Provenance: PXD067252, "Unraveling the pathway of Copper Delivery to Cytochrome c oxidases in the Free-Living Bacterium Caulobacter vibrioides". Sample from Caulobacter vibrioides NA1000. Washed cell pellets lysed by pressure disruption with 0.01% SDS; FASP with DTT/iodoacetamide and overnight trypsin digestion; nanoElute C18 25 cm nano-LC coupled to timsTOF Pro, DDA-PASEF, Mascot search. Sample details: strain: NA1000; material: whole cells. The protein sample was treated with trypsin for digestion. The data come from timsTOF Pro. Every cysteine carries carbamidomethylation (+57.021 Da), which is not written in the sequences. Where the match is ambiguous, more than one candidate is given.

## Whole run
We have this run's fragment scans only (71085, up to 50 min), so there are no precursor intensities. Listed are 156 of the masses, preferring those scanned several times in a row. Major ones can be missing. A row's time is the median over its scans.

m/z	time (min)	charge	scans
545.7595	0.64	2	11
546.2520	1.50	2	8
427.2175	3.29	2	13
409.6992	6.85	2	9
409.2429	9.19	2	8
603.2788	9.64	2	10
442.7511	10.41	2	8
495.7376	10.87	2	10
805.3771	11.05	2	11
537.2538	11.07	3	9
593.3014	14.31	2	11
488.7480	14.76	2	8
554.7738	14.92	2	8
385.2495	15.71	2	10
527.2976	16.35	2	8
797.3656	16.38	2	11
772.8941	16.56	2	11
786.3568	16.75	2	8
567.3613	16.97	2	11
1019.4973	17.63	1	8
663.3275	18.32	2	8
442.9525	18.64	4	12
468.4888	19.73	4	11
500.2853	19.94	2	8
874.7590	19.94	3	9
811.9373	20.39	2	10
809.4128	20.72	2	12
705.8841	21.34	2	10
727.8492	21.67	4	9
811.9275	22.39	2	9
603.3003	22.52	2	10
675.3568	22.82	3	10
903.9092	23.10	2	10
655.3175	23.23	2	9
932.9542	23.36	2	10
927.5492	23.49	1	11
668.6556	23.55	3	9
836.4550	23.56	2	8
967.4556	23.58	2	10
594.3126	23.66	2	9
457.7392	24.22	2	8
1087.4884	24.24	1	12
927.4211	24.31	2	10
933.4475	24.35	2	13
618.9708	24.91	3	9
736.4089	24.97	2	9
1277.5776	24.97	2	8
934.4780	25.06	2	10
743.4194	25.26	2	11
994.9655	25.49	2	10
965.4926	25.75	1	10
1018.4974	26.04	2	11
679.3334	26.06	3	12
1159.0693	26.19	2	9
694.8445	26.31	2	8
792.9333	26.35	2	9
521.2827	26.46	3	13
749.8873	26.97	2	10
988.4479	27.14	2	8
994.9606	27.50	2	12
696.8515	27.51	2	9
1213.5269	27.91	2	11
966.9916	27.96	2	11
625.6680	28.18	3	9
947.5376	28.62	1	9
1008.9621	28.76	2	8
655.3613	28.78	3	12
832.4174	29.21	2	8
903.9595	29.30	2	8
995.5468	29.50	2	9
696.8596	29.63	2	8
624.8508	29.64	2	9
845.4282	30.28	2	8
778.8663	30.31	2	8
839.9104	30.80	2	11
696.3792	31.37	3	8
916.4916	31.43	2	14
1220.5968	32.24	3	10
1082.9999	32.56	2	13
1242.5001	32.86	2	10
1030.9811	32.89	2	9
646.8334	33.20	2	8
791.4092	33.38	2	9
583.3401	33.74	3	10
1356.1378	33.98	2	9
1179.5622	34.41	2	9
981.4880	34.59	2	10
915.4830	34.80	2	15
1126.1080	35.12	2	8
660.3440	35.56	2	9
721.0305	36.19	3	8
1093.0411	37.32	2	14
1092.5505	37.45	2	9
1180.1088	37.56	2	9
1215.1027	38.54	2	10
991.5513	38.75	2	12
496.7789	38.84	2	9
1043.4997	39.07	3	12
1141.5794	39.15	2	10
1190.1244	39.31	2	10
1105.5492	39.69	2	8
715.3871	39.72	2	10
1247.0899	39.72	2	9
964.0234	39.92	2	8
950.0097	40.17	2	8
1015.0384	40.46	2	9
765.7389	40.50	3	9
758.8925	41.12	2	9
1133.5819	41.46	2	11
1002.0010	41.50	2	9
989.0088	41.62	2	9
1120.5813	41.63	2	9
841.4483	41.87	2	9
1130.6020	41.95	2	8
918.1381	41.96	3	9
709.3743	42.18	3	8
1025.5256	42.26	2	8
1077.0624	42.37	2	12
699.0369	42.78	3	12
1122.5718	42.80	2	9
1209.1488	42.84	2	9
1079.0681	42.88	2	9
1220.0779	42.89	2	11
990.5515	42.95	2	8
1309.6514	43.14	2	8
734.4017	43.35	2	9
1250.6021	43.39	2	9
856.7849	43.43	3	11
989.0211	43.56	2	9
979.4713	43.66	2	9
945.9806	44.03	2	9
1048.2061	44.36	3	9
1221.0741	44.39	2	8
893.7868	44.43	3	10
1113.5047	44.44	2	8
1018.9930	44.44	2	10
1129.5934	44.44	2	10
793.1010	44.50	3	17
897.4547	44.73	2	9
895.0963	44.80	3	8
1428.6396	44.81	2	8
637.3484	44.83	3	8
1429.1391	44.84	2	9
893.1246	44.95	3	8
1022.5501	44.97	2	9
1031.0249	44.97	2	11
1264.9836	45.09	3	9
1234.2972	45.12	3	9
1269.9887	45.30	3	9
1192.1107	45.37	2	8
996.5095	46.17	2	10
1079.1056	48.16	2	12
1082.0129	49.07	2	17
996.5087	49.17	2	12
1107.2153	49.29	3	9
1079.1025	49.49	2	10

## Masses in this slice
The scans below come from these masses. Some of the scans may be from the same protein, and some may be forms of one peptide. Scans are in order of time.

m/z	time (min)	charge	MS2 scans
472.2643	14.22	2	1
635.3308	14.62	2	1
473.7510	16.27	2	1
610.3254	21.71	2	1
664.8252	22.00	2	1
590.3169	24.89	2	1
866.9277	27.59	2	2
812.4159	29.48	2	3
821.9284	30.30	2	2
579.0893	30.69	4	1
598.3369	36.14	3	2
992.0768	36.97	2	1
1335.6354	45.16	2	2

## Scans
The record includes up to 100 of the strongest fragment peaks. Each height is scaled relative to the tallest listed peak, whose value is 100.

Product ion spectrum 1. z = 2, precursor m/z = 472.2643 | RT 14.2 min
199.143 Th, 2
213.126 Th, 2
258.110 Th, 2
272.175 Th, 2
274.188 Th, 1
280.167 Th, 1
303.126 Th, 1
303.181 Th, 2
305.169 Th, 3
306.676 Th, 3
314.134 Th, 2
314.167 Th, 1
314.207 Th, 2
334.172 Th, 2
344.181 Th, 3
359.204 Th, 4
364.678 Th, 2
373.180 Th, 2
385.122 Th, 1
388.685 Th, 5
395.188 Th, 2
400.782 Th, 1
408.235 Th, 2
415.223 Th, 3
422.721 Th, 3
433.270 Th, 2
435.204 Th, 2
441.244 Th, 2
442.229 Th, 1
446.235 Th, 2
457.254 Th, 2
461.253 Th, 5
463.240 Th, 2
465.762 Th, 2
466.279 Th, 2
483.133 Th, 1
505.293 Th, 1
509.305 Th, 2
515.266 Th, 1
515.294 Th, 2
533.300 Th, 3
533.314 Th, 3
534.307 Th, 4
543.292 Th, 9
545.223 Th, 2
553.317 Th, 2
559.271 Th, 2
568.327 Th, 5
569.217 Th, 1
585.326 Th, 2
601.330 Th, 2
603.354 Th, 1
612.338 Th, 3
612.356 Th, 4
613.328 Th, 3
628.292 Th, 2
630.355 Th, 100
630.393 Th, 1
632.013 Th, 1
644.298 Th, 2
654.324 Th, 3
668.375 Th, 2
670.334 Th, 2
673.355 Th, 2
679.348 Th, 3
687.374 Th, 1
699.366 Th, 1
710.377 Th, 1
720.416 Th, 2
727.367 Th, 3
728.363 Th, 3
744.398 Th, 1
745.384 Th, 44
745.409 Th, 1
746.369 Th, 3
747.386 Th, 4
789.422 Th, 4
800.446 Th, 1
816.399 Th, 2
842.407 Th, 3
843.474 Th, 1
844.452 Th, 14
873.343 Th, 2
Best match: VVDAGDIVR (prob. 98%)
Peak annotations:
- b2, 199.143
- y2, 274.188
- y5 2+, 280.167
- y6-H2O 2+, 306.676
- b3, 314.167
- y7-NH3 2+, 364.678
- y8 2+, 422.721
- b5, 442.229
- y6-H2O, 612.338
- y6-NH3, 613.328
- y6, 630.355
- b7, 670.334
- y7-H2O, 727.367
- y7-NH3, 728.363
- y7, 745.384
- y8, 844.452

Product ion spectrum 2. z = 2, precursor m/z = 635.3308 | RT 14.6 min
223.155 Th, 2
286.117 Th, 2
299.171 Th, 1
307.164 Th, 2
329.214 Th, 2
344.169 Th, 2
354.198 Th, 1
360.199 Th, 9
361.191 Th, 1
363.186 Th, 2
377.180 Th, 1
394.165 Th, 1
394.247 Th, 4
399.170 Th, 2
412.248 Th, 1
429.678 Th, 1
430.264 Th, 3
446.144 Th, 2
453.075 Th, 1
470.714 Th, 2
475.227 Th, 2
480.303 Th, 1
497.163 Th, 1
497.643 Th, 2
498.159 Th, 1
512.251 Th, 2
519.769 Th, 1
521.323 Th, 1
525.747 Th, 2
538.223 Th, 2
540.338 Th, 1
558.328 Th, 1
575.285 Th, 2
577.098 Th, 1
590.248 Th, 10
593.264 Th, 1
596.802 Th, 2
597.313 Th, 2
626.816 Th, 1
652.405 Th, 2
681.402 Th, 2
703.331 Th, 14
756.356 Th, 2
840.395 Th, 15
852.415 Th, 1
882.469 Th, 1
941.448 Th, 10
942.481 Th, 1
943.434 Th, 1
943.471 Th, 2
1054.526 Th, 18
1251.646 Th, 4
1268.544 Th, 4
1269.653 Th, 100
Best match: SKLTHIDDQGR (prob. 99%)
Peak annotations:
- b3, 329.214
- y3, 360.199
- b4-H2O, 412.248
- b4, 430.264
- y4, 475.227
- b9 2+, 519.769
- y5, 590.248
- p-NH3 2+, 626.816
- y6, 703.331
- y7, 840.395
- y8, 941.448
- y9, 1054.526
- p, 1269.653

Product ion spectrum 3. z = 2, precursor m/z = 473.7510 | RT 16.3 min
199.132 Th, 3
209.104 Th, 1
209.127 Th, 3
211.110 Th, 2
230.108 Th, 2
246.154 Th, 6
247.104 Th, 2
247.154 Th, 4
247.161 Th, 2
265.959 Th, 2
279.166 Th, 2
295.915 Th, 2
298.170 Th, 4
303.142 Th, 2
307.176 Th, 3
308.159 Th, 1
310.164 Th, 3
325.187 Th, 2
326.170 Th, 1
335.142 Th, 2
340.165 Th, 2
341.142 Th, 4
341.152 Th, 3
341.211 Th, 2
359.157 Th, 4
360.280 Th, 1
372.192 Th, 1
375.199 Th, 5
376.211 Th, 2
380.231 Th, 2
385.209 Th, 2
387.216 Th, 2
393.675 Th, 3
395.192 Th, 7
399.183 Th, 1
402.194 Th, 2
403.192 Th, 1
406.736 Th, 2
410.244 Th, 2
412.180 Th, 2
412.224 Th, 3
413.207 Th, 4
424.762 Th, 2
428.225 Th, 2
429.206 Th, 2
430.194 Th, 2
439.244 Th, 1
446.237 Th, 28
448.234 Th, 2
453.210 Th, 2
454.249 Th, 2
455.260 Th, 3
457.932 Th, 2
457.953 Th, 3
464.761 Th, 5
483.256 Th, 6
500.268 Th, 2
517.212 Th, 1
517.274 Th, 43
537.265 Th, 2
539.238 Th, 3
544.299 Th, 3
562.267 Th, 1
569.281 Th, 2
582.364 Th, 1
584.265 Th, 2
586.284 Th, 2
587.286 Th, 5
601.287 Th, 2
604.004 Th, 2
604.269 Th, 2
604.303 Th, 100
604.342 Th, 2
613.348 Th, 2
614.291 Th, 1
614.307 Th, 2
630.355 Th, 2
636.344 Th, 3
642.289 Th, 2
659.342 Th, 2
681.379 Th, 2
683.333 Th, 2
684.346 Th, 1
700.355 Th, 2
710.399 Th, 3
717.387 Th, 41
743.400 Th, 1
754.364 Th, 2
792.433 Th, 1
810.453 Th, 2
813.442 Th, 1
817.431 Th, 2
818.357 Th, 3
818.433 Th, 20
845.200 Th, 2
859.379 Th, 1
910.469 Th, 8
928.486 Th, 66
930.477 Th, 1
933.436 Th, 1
Best match: QTLSAAEAR (prob. 99%)
Peak annotations:
- y2, 246.154
- b3-H2O, 325.187
- b3-NH3, 326.170
- int(SAAE), 359.157
- y3, 375.199
- b4-H2O, 412.224
- b4-NH3, 413.207
- y4-H2O, 428.225
- y4-NH3, 429.206
- y4, 446.237
- b5-H2O, 483.256
- y5, 517.274
- y6-H2O, 586.284
- y6-NH3, 587.286
- y6, 604.303
- b7-H2O, 683.333
- y7-NH3, 700.355
- y7, 717.387
- b8-H2O, 754.364
- y8, 818.433

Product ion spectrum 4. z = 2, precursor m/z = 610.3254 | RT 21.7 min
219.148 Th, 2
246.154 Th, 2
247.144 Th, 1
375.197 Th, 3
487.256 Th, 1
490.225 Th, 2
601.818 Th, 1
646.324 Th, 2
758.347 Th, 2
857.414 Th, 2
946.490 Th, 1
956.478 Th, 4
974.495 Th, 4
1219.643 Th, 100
Best match: FVVVERDEAR (prob. 99%)
Peak annotations:
- a2, 219.148
- y2, 246.154
- b2, 247.144
- y3, 375.197
- y8 2+, 487.256
- y4, 490.225
- p-NH3 2+, 601.818
- y5, 646.324
- y6-NH3, 758.347
- y7-NH3, 857.414
- b8-H2O, 956.478
- b8, 974.495
- p, 1219.643

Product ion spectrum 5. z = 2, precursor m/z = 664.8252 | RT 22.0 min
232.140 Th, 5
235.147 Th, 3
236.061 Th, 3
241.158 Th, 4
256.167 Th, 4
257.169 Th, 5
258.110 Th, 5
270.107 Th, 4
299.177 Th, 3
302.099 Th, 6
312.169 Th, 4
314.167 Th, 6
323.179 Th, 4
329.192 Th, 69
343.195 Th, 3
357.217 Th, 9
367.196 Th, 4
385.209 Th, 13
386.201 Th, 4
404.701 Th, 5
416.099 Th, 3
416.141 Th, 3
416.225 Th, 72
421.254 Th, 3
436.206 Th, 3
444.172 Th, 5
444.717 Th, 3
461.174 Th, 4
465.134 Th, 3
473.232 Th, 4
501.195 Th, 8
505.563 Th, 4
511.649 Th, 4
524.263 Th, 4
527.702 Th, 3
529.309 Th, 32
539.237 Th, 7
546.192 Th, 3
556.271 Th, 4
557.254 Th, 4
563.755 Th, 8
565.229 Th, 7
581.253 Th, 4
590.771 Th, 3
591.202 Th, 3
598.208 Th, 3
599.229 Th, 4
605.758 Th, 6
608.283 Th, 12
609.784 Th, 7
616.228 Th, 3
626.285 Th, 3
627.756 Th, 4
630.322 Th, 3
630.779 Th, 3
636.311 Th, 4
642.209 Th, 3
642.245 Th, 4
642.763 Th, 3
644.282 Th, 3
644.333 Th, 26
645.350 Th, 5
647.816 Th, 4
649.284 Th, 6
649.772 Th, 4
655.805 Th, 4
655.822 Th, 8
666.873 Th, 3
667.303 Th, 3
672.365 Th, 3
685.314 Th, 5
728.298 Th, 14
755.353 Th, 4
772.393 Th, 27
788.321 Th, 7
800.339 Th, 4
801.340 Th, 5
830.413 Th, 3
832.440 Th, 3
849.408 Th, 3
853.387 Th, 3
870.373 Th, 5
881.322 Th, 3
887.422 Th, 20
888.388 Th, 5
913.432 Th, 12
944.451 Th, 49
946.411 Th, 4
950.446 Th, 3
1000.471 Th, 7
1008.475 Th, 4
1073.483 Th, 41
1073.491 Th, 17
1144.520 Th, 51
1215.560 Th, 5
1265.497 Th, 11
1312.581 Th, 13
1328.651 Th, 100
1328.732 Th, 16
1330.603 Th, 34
Best match: LAAEGDQDLSPGR (prob. 99%)
Peak annotations:
- y2, 232.140
- b3, 256.167
- int(AEG), 258.110
- int(EGD), 302.099
- y3-NH3, 312.169
- y3, 329.192
- b4-H2O, 367.196
- b4, 385.209
- int(GDQD), 416.141
- y4, 416.225
- y5, 529.309
- b6, 557.254
- y11-H2O 2+, 563.755
- y12 2+, 608.283
- y6, 644.333
- p-H2O 2+, 655.822
- b7-H2O, 667.303
- b7, 685.314
- y7, 772.393
- b8, 800.339
- y8, 887.422
- b9, 913.432
- y9, 944.451
- y10, 1073.483
- y11, 1144.520
- y12, 1215.560
- p, 1328.651

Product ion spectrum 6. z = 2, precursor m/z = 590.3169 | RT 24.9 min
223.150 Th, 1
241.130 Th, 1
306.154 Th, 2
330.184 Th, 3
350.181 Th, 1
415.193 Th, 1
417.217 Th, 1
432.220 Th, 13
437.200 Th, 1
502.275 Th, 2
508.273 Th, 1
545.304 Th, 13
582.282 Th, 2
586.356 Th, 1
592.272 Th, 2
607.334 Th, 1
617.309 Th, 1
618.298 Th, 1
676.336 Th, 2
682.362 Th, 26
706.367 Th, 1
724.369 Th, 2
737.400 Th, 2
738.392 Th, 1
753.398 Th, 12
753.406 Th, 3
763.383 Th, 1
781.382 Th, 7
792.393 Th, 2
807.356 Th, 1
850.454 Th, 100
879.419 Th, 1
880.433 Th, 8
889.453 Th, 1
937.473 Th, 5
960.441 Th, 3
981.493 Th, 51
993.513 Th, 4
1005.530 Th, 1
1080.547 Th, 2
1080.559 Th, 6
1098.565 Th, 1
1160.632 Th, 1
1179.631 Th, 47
Best match: VVMPAHIGAER (prob. 99%)
Peak annotations:
- int(PAH), 306.154
- b3, 330.184
- y4-NH3, 415.193
- y8-NH3 2+, 417.217
- y4, 432.220
- y5, 545.304
- y6, 682.362
- y7, 753.398
- y8, 850.454
- y9, 981.493
- y10, 1080.559
- p, 1179.631
Further peaks fit a co-eluting peptide: GKLSSIMGDAAK (2+), giving b6 586.356, y6 592.272, y8 792.393, y9 879.419

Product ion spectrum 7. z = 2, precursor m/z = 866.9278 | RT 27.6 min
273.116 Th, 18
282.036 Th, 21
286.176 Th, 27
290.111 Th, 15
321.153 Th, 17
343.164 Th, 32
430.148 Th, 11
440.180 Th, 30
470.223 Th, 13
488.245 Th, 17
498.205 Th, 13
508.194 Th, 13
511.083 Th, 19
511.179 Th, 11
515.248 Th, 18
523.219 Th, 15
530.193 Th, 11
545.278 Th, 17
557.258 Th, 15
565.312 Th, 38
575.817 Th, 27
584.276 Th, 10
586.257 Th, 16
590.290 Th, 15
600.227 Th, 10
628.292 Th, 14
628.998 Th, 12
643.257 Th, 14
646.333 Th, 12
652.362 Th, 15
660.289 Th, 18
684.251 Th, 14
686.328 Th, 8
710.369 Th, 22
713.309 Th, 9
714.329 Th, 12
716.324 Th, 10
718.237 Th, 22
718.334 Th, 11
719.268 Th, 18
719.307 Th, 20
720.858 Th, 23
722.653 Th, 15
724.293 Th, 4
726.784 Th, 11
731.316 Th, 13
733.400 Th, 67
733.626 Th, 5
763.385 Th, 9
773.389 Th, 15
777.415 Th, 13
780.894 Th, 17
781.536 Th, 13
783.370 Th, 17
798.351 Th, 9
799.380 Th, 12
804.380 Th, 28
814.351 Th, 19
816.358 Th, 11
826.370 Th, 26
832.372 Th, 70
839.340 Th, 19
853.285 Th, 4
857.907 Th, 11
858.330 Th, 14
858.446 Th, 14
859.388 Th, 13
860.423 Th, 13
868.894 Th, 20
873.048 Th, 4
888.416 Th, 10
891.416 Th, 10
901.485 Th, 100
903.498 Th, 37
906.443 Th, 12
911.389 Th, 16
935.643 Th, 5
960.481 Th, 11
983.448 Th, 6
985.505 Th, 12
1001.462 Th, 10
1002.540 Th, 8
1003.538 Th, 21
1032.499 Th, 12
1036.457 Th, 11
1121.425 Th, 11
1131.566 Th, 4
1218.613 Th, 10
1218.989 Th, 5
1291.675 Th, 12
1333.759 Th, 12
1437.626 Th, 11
Best match: TAIDNSETPAPAGAVYR (prob. 99%)
Peak annotations:
- b3, 286.176
- y2-NH3, 321.153
- int(IDN), 343.164
- b5, 515.248
- y5, 565.312
- b6-H2O, 584.276
- b7-H2O, 713.309
- b7, 731.316
- y7, 733.400
- y15 2+, 780.894
- a8, 804.380
- b8-H2O, 814.351
- b8, 832.372
- y9, 901.485
- b10-NH3, 983.448
- y10-NH3, 985.505
- y10, 1002.540
- y11, 1131.566
- y12, 1218.613

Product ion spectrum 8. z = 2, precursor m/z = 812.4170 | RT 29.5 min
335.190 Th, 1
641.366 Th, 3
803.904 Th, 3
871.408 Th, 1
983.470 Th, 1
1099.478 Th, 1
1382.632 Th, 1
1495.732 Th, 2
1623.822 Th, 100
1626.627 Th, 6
Best match: KLGVQDDDFGTISTK (prob. 90%)
Peak annotations:
- y3, 335.190
- b6, 641.366
- p-NH3 2+, 803.904
- b8, 871.408
- y9, 983.470
- y13, 1382.632
- y14, 1495.732
- p, 1623.822

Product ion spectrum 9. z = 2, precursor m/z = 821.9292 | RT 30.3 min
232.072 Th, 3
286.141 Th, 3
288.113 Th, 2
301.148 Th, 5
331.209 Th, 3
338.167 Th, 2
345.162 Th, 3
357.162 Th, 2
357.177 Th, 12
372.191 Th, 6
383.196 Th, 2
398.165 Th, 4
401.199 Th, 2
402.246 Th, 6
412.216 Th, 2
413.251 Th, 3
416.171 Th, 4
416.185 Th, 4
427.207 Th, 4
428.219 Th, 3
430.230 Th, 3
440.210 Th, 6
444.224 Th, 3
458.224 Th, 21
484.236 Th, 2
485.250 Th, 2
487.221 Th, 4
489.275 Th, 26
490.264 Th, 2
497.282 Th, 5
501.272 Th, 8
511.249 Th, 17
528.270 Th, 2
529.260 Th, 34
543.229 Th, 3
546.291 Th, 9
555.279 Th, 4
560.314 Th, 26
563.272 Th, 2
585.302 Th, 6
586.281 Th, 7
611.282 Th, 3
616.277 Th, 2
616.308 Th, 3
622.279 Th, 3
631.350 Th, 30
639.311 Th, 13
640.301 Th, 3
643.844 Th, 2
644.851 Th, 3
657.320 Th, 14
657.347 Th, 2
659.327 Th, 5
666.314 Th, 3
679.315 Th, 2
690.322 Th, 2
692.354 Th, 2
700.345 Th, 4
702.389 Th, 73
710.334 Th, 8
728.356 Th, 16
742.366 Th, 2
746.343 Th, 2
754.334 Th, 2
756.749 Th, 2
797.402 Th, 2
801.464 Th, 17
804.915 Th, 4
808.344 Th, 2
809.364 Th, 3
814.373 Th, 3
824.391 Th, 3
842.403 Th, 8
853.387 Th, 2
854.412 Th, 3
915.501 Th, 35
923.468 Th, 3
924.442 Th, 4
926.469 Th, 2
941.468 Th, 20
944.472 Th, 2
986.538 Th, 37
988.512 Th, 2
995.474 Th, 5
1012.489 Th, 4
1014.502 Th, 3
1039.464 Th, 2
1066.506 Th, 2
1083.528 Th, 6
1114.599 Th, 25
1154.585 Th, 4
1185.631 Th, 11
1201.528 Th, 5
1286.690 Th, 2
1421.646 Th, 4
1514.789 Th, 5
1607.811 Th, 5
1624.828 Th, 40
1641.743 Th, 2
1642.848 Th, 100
Best match: AGLDTAQANVAAASAGVR (prob. 99%)
Peak annotations:
- int(GLD), 286.141
- int(TAQ), 301.148
- y3, 331.209
- b4, 357.177
- y4, 402.246
- a5, 430.230
- b5-H2O, 440.210
- b5, 458.224
- y5, 489.275
- b6-H2O, 511.249
- b6, 529.260
- y6, 560.314
- y7, 631.350
- b7-H2O, 639.311
- y14 2+, 643.844
- b7, 657.320
- y15-H2O 2+, 692.354
- y8, 702.389
- b8, 728.356
- y9, 801.464
- b9-H2O, 824.391
- b9, 842.403
- y10, 915.501
- b10-NH3, 924.442
- b10, 941.468
- y11, 986.538
- b11-NH3, 995.474
- b12-NH3, 1066.506
- y12, 1114.599
- b13, 1154.585
- y13, 1185.631
- y14, 1286.690
- y16, 1514.789
- p, 1642.848

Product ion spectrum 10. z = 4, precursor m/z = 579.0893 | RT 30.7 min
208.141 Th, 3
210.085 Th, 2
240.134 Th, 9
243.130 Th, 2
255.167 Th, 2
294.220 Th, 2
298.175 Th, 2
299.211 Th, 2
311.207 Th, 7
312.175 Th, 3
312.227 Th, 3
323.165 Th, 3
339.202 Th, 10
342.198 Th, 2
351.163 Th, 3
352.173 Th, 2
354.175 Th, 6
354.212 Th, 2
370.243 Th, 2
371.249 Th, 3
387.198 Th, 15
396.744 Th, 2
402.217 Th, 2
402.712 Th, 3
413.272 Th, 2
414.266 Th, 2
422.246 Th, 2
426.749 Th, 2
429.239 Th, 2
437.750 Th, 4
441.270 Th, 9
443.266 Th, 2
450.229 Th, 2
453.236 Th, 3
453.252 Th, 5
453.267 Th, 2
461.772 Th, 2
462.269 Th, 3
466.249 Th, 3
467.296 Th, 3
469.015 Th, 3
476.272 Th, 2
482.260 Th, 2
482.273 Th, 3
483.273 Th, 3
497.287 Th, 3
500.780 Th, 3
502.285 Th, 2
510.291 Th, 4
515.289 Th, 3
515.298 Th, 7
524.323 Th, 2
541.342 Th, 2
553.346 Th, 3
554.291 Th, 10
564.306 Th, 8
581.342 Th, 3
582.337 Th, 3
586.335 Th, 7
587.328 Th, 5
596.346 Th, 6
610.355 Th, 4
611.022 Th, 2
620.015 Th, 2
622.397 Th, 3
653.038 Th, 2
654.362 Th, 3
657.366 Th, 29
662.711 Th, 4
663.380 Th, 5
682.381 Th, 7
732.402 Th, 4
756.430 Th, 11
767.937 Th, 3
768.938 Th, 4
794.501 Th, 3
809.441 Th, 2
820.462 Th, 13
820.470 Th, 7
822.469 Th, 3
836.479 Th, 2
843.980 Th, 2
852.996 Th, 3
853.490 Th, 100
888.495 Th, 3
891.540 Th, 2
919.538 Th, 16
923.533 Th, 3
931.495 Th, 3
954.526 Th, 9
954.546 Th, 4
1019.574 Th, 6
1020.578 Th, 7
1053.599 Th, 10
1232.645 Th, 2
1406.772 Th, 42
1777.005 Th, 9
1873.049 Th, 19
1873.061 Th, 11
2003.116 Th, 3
Best match: VVLEPAAVKPGAQVTPVAAKPDR (prob. 99%)
Peak annotations:
- int(PAA), 240.134
- b3-H2O, 294.220
- int(VTP), 298.175
- b3, 312.227
- int(PAAV), 339.202
- int(PGAQ), 354.175
- int(KPGA), 354.212
- int(AAVK), 370.243
- y3, 387.198
- a4, 413.272
- b4, 441.270
- int(PAAVK), 467.296
- y4-H2O, 497.287
- y4, 515.298
- int(PGAQVT), 554.291
- y11-H2O 2+, 582.337
- y5, 586.335
- y6, 657.366
- y7, 756.430
- y15 2+, 767.937
- b17-NH3 2+, 820.470
- y17-H2O 2+, 843.980
- y17 2+, 852.996
- y8, 853.490
- y18 2+, 888.495
- y9, 954.546
- y10, 1053.599
- y14, 1406.772
- y19, 1873.061

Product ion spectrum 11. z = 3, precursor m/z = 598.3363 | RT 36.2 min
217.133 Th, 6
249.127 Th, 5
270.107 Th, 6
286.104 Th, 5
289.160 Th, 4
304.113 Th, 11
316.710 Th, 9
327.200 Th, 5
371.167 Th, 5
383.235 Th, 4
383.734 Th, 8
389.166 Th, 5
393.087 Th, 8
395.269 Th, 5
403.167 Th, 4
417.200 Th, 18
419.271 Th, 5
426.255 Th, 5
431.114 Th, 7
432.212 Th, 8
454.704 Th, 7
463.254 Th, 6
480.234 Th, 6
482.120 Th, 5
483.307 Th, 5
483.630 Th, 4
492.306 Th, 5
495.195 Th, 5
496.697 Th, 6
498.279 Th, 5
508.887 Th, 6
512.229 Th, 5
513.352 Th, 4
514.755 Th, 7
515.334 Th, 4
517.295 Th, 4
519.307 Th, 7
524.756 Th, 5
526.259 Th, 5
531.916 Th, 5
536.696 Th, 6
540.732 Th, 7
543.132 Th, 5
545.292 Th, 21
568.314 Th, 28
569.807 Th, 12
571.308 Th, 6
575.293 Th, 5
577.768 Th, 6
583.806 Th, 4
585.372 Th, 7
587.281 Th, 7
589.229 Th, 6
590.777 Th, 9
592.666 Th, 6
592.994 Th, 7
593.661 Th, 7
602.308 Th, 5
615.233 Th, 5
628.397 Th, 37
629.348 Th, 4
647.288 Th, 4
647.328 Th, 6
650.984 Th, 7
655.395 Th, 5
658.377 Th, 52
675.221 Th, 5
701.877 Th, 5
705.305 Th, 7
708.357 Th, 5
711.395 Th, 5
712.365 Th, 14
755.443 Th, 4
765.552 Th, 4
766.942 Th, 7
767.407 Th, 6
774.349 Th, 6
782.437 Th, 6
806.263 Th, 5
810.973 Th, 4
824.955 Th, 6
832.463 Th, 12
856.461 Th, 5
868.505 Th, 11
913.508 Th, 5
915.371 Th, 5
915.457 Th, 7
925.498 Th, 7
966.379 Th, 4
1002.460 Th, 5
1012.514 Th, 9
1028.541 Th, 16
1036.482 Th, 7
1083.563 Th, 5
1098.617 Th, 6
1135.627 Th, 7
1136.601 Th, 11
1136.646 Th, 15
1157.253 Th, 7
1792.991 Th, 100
Best match: KTSDLIPLCHPLALSK (prob. 99%)
Peak annotations:
- int(TSD-H2O), 286.104
- int(TSD), 304.113
- y7 2+, 383.235
- int(TSDL), 417.200
- b8-NH3 2+, 426.255
- b4, 432.212
- y8 2+, 463.254
- a5, 517.295
- b5, 545.292
- y10 2+, 568.314
- p-NH3 3+, 592.666
- y6, 628.397
- b6, 658.377
- b7, 755.443
- y14 2+, 782.437
- b8, 868.505
- y8, 925.498
- b9, 1028.541
- y10, 1135.627
- p, 1792.991

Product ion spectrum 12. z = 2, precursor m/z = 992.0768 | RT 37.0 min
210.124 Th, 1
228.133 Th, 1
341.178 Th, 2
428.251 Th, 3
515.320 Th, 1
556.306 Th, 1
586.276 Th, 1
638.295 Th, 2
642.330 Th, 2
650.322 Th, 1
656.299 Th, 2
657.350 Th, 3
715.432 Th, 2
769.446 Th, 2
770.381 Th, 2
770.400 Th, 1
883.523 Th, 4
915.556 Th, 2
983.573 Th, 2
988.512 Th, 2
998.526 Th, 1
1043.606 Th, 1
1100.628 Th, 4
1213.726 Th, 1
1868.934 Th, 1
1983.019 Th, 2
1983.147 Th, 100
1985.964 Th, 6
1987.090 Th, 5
Best match: LKADQTLIGQTVTVTGPLK (prob. 99%)
Peak annotations:
- b4, 428.251
- y5, 515.320
- b5, 556.306
- b6, 657.350
- y7, 715.432
- y15-H2O 2+, 769.446
- b8, 883.523
- y9, 915.556
- p-NH3 2+, 983.573
- y10, 1043.606
- y11, 1100.628
- y12, 1213.726
- p, 1983.147

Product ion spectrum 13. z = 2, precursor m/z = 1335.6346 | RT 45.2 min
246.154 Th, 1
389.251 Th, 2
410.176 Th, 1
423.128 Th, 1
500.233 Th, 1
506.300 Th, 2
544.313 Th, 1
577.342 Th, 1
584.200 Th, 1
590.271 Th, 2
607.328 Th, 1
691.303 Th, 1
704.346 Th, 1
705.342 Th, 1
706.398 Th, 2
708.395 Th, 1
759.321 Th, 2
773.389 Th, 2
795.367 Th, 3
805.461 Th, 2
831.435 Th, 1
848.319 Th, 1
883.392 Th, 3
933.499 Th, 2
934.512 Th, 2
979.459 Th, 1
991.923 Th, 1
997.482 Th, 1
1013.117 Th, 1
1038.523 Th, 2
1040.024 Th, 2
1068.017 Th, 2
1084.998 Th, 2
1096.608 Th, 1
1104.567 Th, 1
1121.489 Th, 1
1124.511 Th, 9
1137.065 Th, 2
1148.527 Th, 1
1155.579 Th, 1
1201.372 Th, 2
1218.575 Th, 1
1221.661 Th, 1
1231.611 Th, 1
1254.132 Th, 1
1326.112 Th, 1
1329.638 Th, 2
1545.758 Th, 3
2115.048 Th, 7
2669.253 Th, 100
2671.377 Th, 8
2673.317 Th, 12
Best match: LVYCVCSLEPEEGEAQVEAFLAR with an M+1 precursor (prob. 90%)
Peak annotations:
- y2, 246.154
- y4, 506.300
- y5, 577.342
- y6, 706.398
- y14 2+, 773.389
- b6, 795.367
- y7, 805.461
- y8, 933.499
- b9, 1124.511
- p-H2O 2+, 1326.112
- y14, 1545.758
- p, 2669.253

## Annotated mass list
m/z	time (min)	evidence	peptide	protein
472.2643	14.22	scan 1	VVDAGDIVR	RND family efflux transporter, MFP subunit (A0A0H3C6V7)
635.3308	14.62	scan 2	SKLTHIDDQGR	moaC
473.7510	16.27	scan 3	QTLSAAEAR	pstA
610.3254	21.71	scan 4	FVVVERDEAR	Potassium channel protein (A0A0H3CA15)
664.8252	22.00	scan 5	LAAEGDQDLSPGR	RND family efflux transporter, MFP subunit (A0A0H3C6V7)
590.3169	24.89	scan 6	VVMPAHIGAER	Potassium channel protein (A0A0H3CA15)
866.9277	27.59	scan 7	TAIDNSETPAPAGAVYR	PiuB-related membrane protein (A0A0H3CDU1)
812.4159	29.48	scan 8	KLGVQDDDFGTISTK	pstA
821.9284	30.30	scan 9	AGLDTAQANVAAASAGVR	RND family efflux transporter, MFP subunit (A0A0H3C6V7)
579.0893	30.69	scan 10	VVLEPAAVKPGAQVTPVAAKPDR	RND family efflux transporter, MFP subunit (A0A0H3C6V7)
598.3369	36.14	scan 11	KTSDLIPLCHPLALSK	moaC
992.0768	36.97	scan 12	LKADQTLIGQTVTVTGPLK	pstA
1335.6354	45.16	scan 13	LVYCVCSLEPEEGEAQVEAFLAR with an M+1 precursor	rsmB

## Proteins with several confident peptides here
- Scans 1, 5, 9 and 10: 4 peptides of RND family efflux transporter, MFP subunit (CCNA_00979, A0A0H3C6V7). These scans cover residues 142-159, 257-269, 302-310 and 336-358 of its 358 residues.
- Scans 2 and 11: 2 peptides of Cyclic pyranopterin monophosphate synthase (moaC, B8GWX1). These scans cover residues 2-12 and 68-83 of its 158 residues.
- Scans 3, 8 and 12: 3 peptides of Phosphate transport system permease protein PstA (pstA, A0A0H3C480). These scans cover residues 13-21, 99-113 and 130-148 of its 431 residues.
- Scans 4 and 6: 2 peptides of Potassium channel protein (CCNA_01688, A0A0H3CA15). These scans cover residues 144-153 and 233-243 of its 347 residues.